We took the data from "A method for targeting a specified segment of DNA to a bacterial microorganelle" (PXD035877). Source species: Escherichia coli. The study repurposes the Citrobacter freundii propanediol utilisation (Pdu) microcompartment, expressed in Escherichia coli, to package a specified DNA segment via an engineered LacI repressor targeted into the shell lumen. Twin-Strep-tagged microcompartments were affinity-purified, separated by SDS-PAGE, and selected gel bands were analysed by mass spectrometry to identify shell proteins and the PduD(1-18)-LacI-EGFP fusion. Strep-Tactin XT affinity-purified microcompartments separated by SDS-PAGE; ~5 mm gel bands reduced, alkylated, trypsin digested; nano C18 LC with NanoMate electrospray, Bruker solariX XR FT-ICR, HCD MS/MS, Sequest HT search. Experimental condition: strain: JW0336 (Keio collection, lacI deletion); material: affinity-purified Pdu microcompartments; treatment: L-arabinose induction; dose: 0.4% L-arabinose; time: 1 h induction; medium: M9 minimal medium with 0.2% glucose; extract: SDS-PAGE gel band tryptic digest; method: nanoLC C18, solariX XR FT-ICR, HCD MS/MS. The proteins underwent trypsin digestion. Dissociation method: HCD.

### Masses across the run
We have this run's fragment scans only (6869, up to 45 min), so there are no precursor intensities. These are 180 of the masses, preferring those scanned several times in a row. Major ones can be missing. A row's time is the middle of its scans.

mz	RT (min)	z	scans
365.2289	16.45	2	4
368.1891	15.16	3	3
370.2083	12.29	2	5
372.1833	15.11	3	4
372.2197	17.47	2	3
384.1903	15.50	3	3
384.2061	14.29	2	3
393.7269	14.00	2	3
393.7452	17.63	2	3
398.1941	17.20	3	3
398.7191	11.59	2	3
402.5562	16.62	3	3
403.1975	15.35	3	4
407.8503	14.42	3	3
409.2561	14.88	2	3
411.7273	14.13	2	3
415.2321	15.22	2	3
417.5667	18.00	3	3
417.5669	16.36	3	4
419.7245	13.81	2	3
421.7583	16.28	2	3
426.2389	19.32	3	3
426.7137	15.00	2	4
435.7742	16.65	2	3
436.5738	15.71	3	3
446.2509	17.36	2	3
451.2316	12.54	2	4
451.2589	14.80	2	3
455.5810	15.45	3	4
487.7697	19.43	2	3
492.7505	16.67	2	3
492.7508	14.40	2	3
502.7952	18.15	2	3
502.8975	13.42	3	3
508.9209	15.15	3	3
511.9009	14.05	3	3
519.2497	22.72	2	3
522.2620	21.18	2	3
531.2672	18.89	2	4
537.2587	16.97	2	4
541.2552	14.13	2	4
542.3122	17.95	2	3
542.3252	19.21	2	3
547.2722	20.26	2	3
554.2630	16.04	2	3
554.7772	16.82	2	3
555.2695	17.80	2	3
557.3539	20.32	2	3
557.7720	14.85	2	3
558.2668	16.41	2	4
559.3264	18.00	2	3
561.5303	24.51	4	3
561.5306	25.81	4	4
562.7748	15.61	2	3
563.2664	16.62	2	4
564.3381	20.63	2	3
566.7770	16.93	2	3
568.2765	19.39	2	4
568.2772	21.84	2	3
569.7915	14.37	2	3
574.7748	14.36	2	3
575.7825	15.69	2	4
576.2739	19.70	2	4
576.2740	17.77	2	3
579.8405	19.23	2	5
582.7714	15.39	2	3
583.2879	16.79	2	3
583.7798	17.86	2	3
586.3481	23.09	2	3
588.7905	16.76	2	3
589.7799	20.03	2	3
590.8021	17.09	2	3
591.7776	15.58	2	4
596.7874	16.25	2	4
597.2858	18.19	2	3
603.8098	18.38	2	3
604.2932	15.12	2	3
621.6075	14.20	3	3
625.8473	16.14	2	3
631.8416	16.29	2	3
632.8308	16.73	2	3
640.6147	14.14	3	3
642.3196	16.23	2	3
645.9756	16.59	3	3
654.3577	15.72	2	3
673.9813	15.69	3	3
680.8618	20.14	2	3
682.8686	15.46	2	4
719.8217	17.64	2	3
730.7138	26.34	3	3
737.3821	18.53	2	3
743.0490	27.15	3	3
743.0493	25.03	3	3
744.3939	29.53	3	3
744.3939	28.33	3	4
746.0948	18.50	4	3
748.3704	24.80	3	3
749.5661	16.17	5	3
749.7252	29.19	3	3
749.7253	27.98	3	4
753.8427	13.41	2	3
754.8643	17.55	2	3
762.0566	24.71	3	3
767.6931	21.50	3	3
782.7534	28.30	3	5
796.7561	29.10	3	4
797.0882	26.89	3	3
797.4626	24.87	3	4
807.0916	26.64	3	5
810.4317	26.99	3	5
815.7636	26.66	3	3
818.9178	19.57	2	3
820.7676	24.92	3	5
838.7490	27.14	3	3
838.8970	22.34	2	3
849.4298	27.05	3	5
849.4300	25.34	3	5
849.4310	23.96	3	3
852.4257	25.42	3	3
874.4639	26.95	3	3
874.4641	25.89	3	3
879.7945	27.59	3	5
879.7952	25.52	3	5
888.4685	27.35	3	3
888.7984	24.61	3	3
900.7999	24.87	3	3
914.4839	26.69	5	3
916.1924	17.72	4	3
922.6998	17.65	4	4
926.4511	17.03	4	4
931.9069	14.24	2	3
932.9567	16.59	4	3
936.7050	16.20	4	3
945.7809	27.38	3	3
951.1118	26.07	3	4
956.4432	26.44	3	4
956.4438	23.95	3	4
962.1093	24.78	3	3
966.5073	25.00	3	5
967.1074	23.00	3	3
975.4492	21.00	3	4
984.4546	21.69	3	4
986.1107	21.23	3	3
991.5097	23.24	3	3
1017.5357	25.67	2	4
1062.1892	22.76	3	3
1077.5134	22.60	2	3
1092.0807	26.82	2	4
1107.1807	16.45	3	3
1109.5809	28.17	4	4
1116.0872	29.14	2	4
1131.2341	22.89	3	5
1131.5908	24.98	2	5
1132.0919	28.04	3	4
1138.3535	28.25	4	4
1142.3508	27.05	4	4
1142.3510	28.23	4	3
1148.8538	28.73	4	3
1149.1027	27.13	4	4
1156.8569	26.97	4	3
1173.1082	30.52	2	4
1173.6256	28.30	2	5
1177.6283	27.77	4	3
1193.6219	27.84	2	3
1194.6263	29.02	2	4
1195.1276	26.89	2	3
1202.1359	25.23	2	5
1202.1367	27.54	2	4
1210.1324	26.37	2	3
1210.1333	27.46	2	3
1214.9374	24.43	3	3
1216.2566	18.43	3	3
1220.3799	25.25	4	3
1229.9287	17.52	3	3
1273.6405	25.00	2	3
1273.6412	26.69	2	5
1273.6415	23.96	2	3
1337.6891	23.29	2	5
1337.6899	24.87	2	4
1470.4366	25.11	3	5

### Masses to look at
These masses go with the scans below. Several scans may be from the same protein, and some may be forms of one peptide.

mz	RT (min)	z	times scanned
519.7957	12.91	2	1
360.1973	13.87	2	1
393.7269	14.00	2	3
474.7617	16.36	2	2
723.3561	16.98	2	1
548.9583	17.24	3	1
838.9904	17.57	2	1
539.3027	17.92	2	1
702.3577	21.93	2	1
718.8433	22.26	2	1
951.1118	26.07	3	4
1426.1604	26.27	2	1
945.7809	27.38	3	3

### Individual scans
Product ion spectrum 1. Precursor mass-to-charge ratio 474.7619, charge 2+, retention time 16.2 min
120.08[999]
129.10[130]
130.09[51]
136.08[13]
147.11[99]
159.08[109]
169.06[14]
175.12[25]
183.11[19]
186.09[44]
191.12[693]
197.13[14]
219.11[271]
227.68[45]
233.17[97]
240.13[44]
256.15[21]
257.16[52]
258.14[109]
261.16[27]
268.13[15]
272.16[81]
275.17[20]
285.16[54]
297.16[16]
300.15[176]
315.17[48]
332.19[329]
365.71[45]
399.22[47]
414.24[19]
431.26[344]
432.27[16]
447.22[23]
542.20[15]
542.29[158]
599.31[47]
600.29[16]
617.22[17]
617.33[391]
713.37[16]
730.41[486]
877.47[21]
Best hit: AFIE[Carbamidomethyl]VGQK
Confidence: more likely than not
Peak annotations: 120.08 immonium F, 191.12 a_2, 730.41 y_6, 617.33 b_5, 431.26 y_4, 332.19 b_3, 219.11 b_2, 300.15 internal-IE[Carbamidomethyl], 129.10 y_1-H2O, 258.14 y_2-NH3, 147.11 y_1, 233.17 internal-FI-CO, 272.16 internal-IE[Carbamidomethyl]-CO, 285.16 internal-VGQ, 257.16 y_2-H2O, 130.09 y_1-NH3, 315.17 y_3-NH3, 399.22 internal-IE[Carbamidomethyl]V, 599.31 b_5-H2O, 365.71 y_6²⁺, 186.09 internal-GQ, 261.16 internal-FI, 447.22 internal-FIE[Carbamidomethyl], 877.47 y_7, 275.17 y_2, 414.24 y_4-NH3, 713.37 y_6-NH3

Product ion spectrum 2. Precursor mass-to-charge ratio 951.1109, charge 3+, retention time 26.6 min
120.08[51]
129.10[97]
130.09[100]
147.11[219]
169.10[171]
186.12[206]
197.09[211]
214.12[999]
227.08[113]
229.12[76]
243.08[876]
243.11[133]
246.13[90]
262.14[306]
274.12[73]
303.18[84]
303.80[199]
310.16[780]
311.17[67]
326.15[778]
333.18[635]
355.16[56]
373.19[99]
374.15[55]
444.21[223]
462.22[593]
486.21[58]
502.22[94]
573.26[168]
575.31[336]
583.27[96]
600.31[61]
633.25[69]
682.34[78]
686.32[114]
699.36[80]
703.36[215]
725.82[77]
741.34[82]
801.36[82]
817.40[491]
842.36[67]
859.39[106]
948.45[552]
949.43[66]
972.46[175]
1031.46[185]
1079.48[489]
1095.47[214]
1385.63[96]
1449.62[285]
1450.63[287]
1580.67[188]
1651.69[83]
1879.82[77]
Best hit: VNVGDTLC[Carbamidomethyl]IVEAMK[Biotin]M[Oxidation]MNQIEADK
Confidence: about even
Runners-up: VNVGDTLC[Carbamidomethyl]IVEAM[Oxidation]K[Biotin]MMNQIEADK (less likely)
Peak annotations (top candidate): 214.12 b_2, 333.18 y_3, 462.22 y_4, 948.45 y_8, 817.40 y_7, 575.31 y_5, 262.14 y_2, 1450.63 y_10+i, 1449.62 y_10, 444.21 y_4-H2O, 147.11 y_1, 703.36 y_6, 1095.47 y_9, 197.09 b_2-NH3, 186.12 a_2, 1580.67 y_11, 243.11 internal-NQ, 686.32 y_6-NH3, 859.39 b_8, 130.09 y_1-NH3, 373.19 internal-C[Carbamidomethyl]IV, 129.10 y_1-H2O, 1385.63 b_13-NH3, 699.36 b_7, 682.34 b_7-NH3, 1879.82 y_14, 229.12 internal-VE, 633.25 internal-MK[Biotin]M[Oxidation], 842.36 b_8-NH3, 486.21 internal-MK[Biotin]

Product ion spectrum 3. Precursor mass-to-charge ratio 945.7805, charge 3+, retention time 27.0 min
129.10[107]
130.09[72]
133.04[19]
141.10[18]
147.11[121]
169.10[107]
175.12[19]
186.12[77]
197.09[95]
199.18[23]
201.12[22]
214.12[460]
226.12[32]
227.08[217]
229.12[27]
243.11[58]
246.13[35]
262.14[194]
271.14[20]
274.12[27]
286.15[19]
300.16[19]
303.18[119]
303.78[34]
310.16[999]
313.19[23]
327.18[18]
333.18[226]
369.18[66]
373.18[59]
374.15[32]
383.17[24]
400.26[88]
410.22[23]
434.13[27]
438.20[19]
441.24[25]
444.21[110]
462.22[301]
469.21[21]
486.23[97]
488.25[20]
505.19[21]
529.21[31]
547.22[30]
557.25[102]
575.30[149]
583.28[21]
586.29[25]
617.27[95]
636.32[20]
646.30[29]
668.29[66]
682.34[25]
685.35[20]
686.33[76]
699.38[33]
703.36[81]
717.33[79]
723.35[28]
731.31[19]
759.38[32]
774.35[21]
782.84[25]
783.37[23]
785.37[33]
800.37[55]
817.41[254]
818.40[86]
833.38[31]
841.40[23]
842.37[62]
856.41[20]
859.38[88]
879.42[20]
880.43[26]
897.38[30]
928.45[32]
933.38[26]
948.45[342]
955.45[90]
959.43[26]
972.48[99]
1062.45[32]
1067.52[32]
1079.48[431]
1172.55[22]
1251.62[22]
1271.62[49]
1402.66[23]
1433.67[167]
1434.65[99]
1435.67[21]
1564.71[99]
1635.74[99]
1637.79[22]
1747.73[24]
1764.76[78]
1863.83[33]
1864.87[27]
Best hit: VNVGDTLC[Carbamidomethyl]IVEAMK[Biotin]MMNQIEADK
Confidence: highly likely
Peak annotations: 214.12 b_2, 1079.48 y_9, 948.45 y_8, 462.22 y_4, 817.41 y_7, 333.18 y_3, 262.14 y_2, 1433.67 y_10, 575.30 y_5, 147.11 y_1, 444.21 y_4-H2O, 129.10 y_1-H2O, 557.25 internal-AMK[Biotin], 1564.71 y_11, 1635.74 y_12, 972.48 b_9, 197.09 b_2-NH3, 617.27 internal-MK[Biotin]M, 955.45 b_9-NH3, 703.36 y_6, 717.33 y_10²⁺, 1764.76 y_13, 186.12 a_2, 686.33 y_6-NH3, 130.09 y_1-NH3, 842.37 b_8-NH3, 243.11 internal-NQ, 800.37 y_7-NH3, 1271.62 b_12, 246.13 internal-LC[Carbamidomethyl]-CO, 1863.83 y_14, 699.38 b_7, 1062.45 y_9-NH3, 374.15 internal-MNQ, 229.12 internal-VE, 274.12 internal-LC[Carbamidomethyl], 682.34 b_7-NH3, 586.29 b_6, 782.84 y_11²⁺, 1747.73 y_13-NH3, 1402.66 b_13, 841.40 b_8-H2O, 313.19 b_3, 201.12 internal-VE-CO, 774.35 y_11-NH3²⁺, 271.14 internal-NVG, 685.35 y_6-H2O, 488.25 internal-TLC[Carbamidomethyl]I, 731.31 internal-K[Biotin]MMN, 300.16 internal-VEA, 133.04 immonium C(cam)

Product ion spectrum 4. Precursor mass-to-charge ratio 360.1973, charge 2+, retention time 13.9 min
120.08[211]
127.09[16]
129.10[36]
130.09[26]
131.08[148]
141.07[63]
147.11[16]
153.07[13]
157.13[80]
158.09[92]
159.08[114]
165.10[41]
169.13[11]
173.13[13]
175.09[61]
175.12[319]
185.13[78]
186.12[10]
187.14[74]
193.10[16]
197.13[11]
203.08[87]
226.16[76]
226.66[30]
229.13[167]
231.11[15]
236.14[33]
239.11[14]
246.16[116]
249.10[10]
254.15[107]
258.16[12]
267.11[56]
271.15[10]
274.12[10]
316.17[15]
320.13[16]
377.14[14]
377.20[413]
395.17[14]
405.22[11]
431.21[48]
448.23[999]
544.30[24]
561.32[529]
Best hit: GTLAMAR
Confidence: highly likely
Runners-up: GTIAMAR (less likely)
Peak annotations (top candidate): 448.23 y_4, 561.32 y_5, 377.20 y_3, 175.12 y_1, 229.13 y_2-NH3, 131.08 a_2, 246.16 y_2, 159.08 b_2, 254.15 b_3-H2O, 158.09 y_1-NH3, 203.08 internal-AM, 157.13 internal-LA-CO, 185.13 internal-LA, 141.07 b_2-H2O, 431.21 y_4-NH3, 544.30 y_5-NH3, 316.17 internal-LAM, 274.12 internal-AMA

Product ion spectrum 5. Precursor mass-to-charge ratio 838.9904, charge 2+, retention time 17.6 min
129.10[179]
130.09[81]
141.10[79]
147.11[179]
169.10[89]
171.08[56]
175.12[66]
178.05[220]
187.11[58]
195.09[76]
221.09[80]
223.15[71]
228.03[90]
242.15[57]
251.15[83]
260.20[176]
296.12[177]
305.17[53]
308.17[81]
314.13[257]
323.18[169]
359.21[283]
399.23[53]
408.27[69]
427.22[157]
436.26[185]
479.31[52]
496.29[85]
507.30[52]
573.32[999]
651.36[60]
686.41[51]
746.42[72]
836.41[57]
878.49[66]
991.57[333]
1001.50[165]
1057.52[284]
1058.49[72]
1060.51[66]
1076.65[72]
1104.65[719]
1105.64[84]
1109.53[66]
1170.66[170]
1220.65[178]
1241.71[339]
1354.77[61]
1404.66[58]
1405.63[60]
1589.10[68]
Best hit: KGHIAGSINLLPSEIK
Confidence: almost certain
Peak annotations: 573.32 y_5, 1104.65 b_11, 1241.71 y_12, 991.57 b_10, 314.13 internal-PSE, 436.26 b_4, 147.11 y_1, 129.10 y_1-H2O, 296.12 internal-PSE-H2O, 260.20 y_2, 1170.66 y_11, 323.18 b_3, 427.22 internal-LPSE, 169.10 b_2-NH3, 496.29 b_10²⁺, 251.15 internal-HI, 130.09 y_1-NH3, 308.17 internal-GHI, 195.09 internal-GH, 746.42 y_14²⁺, 1076.65 a_11, 223.15 internal-HI-CO, 408.27 a_4, 878.49 b_9, 1354.77 y_13, 651.36 b_7, 242.15 internal-IAG, 305.17 b_3-H2O, 479.31 a_5, 507.30 b_5, 686.41 y_6

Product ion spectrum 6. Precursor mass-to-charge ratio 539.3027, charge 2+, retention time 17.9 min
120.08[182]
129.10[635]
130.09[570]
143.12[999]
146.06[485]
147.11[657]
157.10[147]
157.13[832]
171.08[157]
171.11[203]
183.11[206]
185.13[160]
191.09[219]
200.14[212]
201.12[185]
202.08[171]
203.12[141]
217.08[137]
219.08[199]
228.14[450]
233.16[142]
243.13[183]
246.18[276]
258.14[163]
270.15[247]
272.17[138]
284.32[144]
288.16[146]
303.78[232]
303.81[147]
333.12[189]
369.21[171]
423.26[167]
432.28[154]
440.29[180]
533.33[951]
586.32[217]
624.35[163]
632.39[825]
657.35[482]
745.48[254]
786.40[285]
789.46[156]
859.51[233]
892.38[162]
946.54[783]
Best hit: MSNLVTSVVK
Confidence: almost certain
Peak annotations: 533.33 y_5, 632.39 y_6, 946.54 y_9, 147.11 y_1, 129.10 y_1-H2O, 130.09 y_1-NH3, 246.18 y_2, 745.48 y_7, 859.51 y_8, 191.09 a_2, 219.08 b_2, 333.12 b_3, 432.28 y_4

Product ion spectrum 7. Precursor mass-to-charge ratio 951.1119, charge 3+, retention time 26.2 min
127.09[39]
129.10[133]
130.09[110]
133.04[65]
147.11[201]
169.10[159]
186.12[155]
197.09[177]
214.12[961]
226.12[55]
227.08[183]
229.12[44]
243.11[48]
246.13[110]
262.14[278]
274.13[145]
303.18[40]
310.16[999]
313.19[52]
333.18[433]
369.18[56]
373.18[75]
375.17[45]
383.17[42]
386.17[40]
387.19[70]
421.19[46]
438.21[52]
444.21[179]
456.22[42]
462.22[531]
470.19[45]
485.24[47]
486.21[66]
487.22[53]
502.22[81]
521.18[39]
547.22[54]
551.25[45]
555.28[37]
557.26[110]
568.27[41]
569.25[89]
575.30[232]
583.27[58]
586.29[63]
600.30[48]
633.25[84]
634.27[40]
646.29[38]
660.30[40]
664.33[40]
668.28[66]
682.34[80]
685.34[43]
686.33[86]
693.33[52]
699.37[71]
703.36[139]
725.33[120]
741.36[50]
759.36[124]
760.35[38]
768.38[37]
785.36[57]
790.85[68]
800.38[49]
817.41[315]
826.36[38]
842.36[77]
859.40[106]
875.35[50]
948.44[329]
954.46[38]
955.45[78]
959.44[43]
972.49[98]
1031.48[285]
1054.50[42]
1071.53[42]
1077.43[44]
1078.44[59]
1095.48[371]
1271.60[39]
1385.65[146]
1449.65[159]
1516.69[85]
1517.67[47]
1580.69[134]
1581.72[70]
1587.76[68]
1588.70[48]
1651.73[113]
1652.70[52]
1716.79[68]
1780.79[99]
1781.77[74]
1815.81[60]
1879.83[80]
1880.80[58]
Relative to scan 3, this peptide measures about 15.99 Da heavier. The peaks in common include scan 3's y_1, y_2, y_3, y_4, y_5, y_6, y_7 and y_8. Moved by the same mass, divided by the ion's charge: that scan's y_9 to 1095.48, y_10 to 1449.65, y_10²⁺ to 725.33, y_11 to 1580.69, y_11²⁺ to 790.85.
Best hit: VNVGDTLC[Carbamidomethyl]IVEAMK[Biotin]M[Oxidation]MNQIEADK
Confidence: highly likely
Peak annotations: 214.12 b_2, 462.22 y_4, 333.18 y_3, 1095.48 y_9, 948.44 y_8, 817.41 y_7, 1031.48 y_9-CH4SO, 262.14 y_2, 575.30 y_5, 147.11 y_1, 444.21 y_4-H2O, 197.09 b_2-NH3, 1449.65 y_10, 186.12 a_2, 1385.65 b_13-NH3, 703.36 y_6, 1580.69 y_11, 129.10 y_1-H2O, 725.33 y_10²⁺, 1651.73 y_12, 557.26 internal-AMK[Biotin], 130.09 y_1-NH3, 859.40 b_8, 972.49 b_9, 686.33 y_6-NH3, 1516.69 y_11-CH4SO, 633.25 internal-MK[Biotin]M[Oxidation], 1879.83 y_14, 682.34 b_7-NH3, 955.45 b_9-NH3, 842.36 b_8-NH3, 699.37 b_7, 790.85 y_11²⁺, 133.04 immonium C(cam), 586.29 b_6, 313.19 b_3, 693.33 y_10-CH4SO²⁺, 800.38 y_7-NH3, 243.11 internal-NQ, 485.24 b_5, 375.17 internal-TLC[Carbamidomethyl], 229.12 internal-VE, 568.27 b_6-H2O, 386.17 internal-NVGD, 521.18 internal-M[Oxidation]MNQ, 826.36 y_12²⁺

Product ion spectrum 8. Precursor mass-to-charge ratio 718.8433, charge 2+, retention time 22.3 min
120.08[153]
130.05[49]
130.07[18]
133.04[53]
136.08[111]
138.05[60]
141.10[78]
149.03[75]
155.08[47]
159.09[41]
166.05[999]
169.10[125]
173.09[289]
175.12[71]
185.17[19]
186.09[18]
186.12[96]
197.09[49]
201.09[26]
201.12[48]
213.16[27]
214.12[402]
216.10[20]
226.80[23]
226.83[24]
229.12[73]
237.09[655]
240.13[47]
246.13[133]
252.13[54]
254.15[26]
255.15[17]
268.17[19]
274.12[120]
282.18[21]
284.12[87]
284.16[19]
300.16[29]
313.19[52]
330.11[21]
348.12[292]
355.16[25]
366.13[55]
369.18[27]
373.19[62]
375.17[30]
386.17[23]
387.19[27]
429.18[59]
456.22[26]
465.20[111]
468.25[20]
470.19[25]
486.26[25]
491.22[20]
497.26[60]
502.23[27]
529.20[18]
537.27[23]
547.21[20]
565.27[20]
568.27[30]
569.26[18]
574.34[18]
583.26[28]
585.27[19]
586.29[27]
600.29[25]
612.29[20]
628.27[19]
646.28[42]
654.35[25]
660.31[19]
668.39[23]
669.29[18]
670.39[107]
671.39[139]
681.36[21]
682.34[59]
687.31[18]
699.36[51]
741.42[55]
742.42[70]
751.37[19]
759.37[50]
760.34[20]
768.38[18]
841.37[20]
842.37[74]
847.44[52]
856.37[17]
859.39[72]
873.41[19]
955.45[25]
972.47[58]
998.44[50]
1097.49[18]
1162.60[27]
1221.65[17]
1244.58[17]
Relative to scan 7, the neutral mass is about 1414.64 Da lighter. Shared peaks include scan 7's b_2, b_3, b_6, b_7, b_8 and b_9. Shifted by that mass: that scan's y_11 to 166.05 (y_1 here), y_12 to 237.09 (y_2 here).
Best hit: VNVGDTLC[Carbamidomethyl]IVEAM[Oxidation]
Confidence: almost certain
Peak annotations: 166.05 y_1, 237.09 y_2, 214.12 b_2, 348.12 y_3-H2O, 173.09 y_2-CH4SO, 465.20 y_4, 186.12 a_2, 842.37 b_8-NH3, 229.12 internal-VE, 859.39 b_8, 373.19 internal-C[Carbamidomethyl]IV, 682.34 b_7-NH3, 972.47 b_9, 366.13 y_3, 133.04 immonium C(cam), 313.19 b_3, 699.36 b_7, 197.09 b_2-NH3, 201.12 internal-VE-CO, 375.17 internal-TLC[Carbamidomethyl], 568.27 b_6-H2O, 300.16 internal-VEA, 502.23 internal-C[Carbamidomethyl]IVE, 586.29 b_6, 213.16 internal-IV, 201.09 internal-EA, 955.45 b_9-NH3, 386.17 internal-NVGD, 681.36 b_7-H2O, 841.37 b_8-H2O, 185.17 internal-IV-CO, 569.26 b_6-NH3

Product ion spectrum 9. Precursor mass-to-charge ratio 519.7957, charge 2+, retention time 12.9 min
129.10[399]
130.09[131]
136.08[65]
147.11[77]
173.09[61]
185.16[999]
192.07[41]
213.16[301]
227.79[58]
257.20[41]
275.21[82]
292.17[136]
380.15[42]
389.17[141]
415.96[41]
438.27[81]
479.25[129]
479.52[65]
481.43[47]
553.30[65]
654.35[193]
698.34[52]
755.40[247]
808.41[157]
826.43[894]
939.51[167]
Best hit: VLATTDYKK
Confidence: almost certain
Peak annotations: 185.16 a_2, 826.43 y_7, 129.10 y_1-H2O, 213.16 b_2, 755.40 y_6, 654.35 y_5, 939.51 y_8, 808.41 y_7-H2O, 389.17 internal-ATTD, 292.17 internal-YK, 130.09 y_1-NH3, 275.21 y_2, 438.27 y_3, 147.11 y_1, 553.30 y_4, 136.08 immonium Y, 173.09 internal-AT, 257.20 y_2-H2O

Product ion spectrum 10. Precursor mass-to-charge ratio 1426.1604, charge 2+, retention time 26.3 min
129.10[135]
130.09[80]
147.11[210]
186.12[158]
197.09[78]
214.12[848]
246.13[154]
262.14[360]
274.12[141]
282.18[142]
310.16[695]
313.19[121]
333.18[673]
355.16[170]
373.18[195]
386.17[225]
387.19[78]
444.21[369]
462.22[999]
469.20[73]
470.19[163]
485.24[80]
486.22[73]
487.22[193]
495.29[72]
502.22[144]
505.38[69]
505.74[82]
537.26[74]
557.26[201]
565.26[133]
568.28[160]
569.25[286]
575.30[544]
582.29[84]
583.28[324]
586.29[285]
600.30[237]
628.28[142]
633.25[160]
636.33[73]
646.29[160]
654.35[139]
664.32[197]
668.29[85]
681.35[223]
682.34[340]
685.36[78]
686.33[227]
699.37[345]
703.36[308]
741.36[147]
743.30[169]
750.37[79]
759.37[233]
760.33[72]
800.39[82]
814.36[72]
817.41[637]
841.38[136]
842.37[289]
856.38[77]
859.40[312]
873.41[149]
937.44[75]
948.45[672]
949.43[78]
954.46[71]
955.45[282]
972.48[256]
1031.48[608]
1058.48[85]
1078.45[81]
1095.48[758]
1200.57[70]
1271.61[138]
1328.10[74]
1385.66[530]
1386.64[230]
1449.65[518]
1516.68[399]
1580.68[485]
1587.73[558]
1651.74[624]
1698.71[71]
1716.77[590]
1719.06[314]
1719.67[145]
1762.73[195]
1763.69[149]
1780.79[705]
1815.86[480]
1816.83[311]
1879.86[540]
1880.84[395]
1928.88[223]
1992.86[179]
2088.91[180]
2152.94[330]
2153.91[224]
The same neutral mass as scan 7, in a different charge state and at about the same time. The peaks in common include scan 7's y_6, y_7, y_8, y_9, y_10, y_11, y_12 and y_14.
Best hit: VNVGDTLC[Carbamidomethyl]IVEAMK[Biotin]M[Oxidation]MNQIEADK
Confidence: highly likely
Peak annotations: 462.22 y_4, 214.12 b_2, 1095.48 y_9, 1780.79 y_13, 333.18 y_3, 948.45 y_8, 817.41 y_7, 1651.74 y_12, 1031.48 y_9-CH4SO, 1716.77 y_13-CH4SO, 1587.73 y_12-CH4SO, 575.30 y_5, 1879.86 y_14, 1385.66 b_13-NH3, 1449.65 y_10, 1580.68 y_11, 444.21 y_4-H2O, 262.14 y_2, 699.37 b_7, 682.34 b_7-NH3, 2152.94 y_16, 859.40 b_8, 703.36 y_6, 842.37 b_8-NH3, 569.25 b_6-NH3, 586.29 b_6, 955.45 b_9-NH3, 972.48 b_9, 686.33 y_6-NH3, 386.17 internal-NVGD, 681.35 b_7-H2O, 147.11 y_1, 557.26 internal-AMK[Biotin], 1762.73 y_13-H2O, 568.28 b_6-H2O, 186.12 a_2, 246.13 internal-LC[Carbamidomethyl]-CO, 274.12 internal-LC[Carbamidomethyl], 1271.61 b_12, 841.38 b_8-H2O, 129.10 y_1-H2O, 313.19 b_3, 800.39 y_7-NH3, 1078.45 y_9-NH3, 485.24 b_5, 130.09 y_1-NH3, 387.19 internal-GDTL, 197.09 b_2-NH3, 685.36 y_6-H2O, 954.46 b_9-H2O, 1200.57 b_11

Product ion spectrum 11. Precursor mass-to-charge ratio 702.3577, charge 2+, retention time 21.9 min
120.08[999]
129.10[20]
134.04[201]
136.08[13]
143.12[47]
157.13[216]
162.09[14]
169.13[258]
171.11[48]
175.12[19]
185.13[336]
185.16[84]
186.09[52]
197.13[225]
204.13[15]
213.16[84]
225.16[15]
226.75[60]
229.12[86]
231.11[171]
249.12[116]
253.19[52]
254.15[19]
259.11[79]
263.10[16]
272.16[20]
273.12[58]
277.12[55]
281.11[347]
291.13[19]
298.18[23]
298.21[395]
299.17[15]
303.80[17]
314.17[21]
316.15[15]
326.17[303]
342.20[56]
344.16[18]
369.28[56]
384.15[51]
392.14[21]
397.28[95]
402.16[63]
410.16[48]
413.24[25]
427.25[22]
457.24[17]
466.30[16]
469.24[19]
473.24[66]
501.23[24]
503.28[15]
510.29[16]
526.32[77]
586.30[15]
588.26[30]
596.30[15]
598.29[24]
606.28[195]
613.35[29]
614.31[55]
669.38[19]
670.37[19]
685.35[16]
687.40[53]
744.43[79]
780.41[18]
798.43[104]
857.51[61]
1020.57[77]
Best hit: AILVESGQPVEFD
Confidence: almost certain
Peak annotations: 120.08 immonium F, 298.21 b_3, 281.11 y_2, 185.13 b_2, 326.17 internal-PVE, 169.13 internal-PV-CO, 197.13 internal-PV, 157.13 a_2, 134.04 y_1, 606.28 y_5, 249.12 internal-EF-CO, 798.43 b_8, 397.28 b_4, 229.12 internal-VE, 185.16 internal-LV-CO, 213.16 internal-LV, 259.11 internal-EF-H2O, 526.32 b_5, 473.24 internal-PVEF, 402.16 internal-ESGQ, 273.12 internal-SGQ, 369.28 a_4, 342.20 internal-LVE, 277.12 internal-EF, 186.09 internal-GQ, 410.16 y_3, 588.26 y_5-H2O, 613.35 b_6, 392.14 y_3-H2O, 670.37 b_7, 263.10 y_2-H2O, 316.15 internal-VES

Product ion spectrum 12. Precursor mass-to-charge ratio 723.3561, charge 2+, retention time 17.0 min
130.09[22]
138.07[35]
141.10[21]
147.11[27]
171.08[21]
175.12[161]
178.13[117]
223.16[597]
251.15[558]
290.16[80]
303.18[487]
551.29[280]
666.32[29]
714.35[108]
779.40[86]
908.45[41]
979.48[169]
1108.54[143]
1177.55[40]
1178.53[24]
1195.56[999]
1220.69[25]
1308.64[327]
Best hit: HLSEAEIDNYVR
Confidence: almost certain
Peak annotations: 1195.56 y_10, 223.16 a_2, 251.15 b_2, 1308.64 y_11, 551.29 y_4, 979.48 y_8, 175.12 y_1, 1108.54 y_9, 714.35 prec-H2O²⁺, 779.40 y_6, 908.45 y_7, 1177.55 y_10-H2O, 666.32 y_5, 1178.53 y_10-NH3

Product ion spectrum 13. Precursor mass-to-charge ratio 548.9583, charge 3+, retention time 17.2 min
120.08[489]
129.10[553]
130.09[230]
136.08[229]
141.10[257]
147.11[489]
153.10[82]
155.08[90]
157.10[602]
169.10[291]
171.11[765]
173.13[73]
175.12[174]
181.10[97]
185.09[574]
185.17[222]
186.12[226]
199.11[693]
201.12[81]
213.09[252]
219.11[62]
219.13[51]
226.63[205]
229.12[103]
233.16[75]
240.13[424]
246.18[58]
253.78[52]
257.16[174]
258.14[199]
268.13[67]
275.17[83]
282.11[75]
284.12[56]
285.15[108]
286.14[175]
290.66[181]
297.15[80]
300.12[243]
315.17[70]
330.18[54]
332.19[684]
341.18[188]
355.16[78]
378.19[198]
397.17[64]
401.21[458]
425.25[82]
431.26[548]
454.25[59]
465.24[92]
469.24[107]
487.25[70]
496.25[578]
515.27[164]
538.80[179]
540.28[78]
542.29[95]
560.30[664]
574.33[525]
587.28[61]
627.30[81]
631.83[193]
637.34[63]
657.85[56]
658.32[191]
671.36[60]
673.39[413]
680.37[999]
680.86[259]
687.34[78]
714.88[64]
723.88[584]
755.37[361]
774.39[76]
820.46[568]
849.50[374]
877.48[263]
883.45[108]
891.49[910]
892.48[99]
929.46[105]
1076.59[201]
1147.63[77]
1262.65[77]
Best hit: TPSPDAK[Carbamidomethyl]AFIEVGQK
Confidence: more likely than not
Runners-up: TPSPD[Carbamidomethyl]AKAFIEVGQK (less likely)
Peak annotations (top candidate): 680.37 y_12²⁺, 891.49 y_8, 171.11 a_2, 199.11 b_2, 332.19 y_3, 560.30 y_5, 157.10 internal-VG, 723.88 y_13²⁺, 185.09 internal-PS, 820.46 y_7, 129.10 y_1-H2O, 431.26 y_4, 574.33 y_10²⁺, 147.11 y_1, 120.08 immonium F, 673.39 y_6, 213.09 internal-PD, 300.12 internal-SPD, 130.09 y_1-NH3, 258.14 a_3, 631.83 y_11²⁺, 538.80 y_9²⁺, 286.14 b_3, 257.16 y_2-H2O, 515.27 y_14³⁺, 285.15 internal-VGQ, 469.24 internal-PDAK[Carbamidomethyl], 229.12 internal-EV, 181.10 b_2-H2O, 542.29 y_5-H2O, 275.17 y_2, 201.12 internal-EV-CO, 687.34 internal-PDAK[Carbamidomethyl]AF, 540.28 internal-PDAK[Carbamidomethyl]A, 282.11 internal-SPD-H2O, 315.17 y_3-NH3, 268.13 b_3-H2O, 714.88 y_13-H2O²⁺, 397.17 internal-PSPD, 219.11 internal-AF, 671.36 y_12-H2O²⁺, 284.12 internal-PDA

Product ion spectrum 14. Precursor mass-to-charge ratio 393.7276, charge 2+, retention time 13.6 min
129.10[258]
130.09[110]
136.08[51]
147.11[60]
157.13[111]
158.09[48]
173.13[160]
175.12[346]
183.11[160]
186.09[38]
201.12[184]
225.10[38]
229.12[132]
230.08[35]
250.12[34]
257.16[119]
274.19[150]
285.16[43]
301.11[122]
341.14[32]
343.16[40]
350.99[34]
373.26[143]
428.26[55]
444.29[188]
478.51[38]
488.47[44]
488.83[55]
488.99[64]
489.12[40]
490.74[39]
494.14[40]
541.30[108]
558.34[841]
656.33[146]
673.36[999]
Best hit: IDNAVVR
Confidence: almost certain
Peak annotations: 673.36 y_6, 558.34 y_5, 175.12 y_1, 444.29 y_4, 201.12 a_2, 274.19 y_2, 656.33 y_6-NH3, 373.26 y_3, 229.12 b_2, 301.11 internal-DNA, 257.16 y_2-NH3, 158.09 y_1-NH3, 285.16 internal-NAV, 343.16 b_3, 186.09 internal-NA, 230.08 internal-DN

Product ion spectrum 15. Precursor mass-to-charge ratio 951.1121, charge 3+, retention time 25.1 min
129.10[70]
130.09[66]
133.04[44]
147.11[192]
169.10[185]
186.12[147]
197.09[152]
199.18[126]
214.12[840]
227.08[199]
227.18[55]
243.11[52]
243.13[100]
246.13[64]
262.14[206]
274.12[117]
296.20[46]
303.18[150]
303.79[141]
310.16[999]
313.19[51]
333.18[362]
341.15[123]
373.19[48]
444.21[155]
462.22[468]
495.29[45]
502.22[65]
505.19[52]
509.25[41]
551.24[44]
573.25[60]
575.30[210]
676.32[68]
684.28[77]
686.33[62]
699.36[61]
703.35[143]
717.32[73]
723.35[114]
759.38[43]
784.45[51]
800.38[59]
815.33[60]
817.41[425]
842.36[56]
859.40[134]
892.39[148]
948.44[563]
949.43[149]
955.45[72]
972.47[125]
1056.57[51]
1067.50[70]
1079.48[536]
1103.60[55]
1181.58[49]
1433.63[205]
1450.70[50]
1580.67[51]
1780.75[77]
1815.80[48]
The same precursor as scan 7. A modification may sit on another residue here, which would move the fragments between the two sites. Recurring here: scan 7's y_2, y_3, y_4, y_5, y_6, y_7, y_8 and y_11.
Best hit: VNVGDTLC[Carbamidomethyl]IVEAM[Oxidation]K[Biotin]MMNQIEADK
Confidence: highly likely
Peak annotations: 214.12 b_2, 948.44 y_8, 1079.48 y_9, 462.22 y_4, 817.41 y_7, 333.18 y_3, 575.30 y_5, 262.14 y_2, 147.11 y_1, 444.21 y_4-H2O, 197.09 b_2-NH3, 186.12 a_2, 703.35 y_6, 859.40 b_8, 972.47 b_9, 274.12 internal-LC[Carbamidomethyl], 243.13 internal-IE, 1780.75 y_13, 717.32 y_10²⁺, 955.45 b_9-NH3, 129.10 y_1-H2O, 130.09 y_1-NH3, 502.22 internal-M[Oxidation]K[Biotin], 246.13 internal-LC[Carbamidomethyl]-CO, 686.33 y_6-NH3, 699.36 b_7, 573.25 internal-AM[Oxidation]K[Biotin], 800.38 y_7-NH3, 842.36 b_8-NH3, 243.11 internal-NQ, 505.19 internal-MMNQ, 1580.67 y_11, 313.19 b_3, 373.19 internal-C[Carbamidomethyl]IV, 133.04 immonium C(cam)

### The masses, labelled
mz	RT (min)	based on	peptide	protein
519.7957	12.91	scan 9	VLATTDYKK	msrC
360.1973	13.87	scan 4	GTLAMAR	ppiB (or a close relative)
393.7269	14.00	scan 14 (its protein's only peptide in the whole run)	IDNAVVR	eco (rests on one peptide)
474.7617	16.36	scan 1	AFIE[Carbamidomethyl]VGQK (uncertain)	accB, if the peptide is right
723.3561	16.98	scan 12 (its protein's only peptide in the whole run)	HLSEAEIDNYVR	yceF (rests on one peptide)
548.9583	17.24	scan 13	TPSPDAK[Carbamidomethyl]AFIEVGQK (site uncertain)	accB
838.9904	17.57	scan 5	KGHIAGSINLLPSEIK	yibN
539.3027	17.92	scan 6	MSNLVTSVVK	rbfA
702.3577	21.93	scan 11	AILVESGQPVEFD	accB
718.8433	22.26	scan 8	VNVGDTLC[Carbamidomethyl]IVEAM[Oxidation]	accB
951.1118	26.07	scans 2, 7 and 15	VNVGDTLC[Carbamidomethyl]IVEAMK[Biotin]M[Oxidation]MNQIEADK	accB
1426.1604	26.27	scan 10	VNVGDTLC[Carbamidomethyl]IVEAMK[Biotin]M[Oxidation]MNQIEADK	accB
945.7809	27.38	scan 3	VNVGDTLC[Carbamidomethyl]IVEAMK[Biotin]MMNQIEADK	accB

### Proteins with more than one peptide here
- Scans 2, 3, 7, 8, 10, 11, 13 and 15: 4 peptides of Biotin carboxyl carrier protein of acetyl-CoA carboxylase (accB, P0ABE0). These scans cover residues 94-131 and 137-149 of its 156 residues. Scan 1 may belong here too.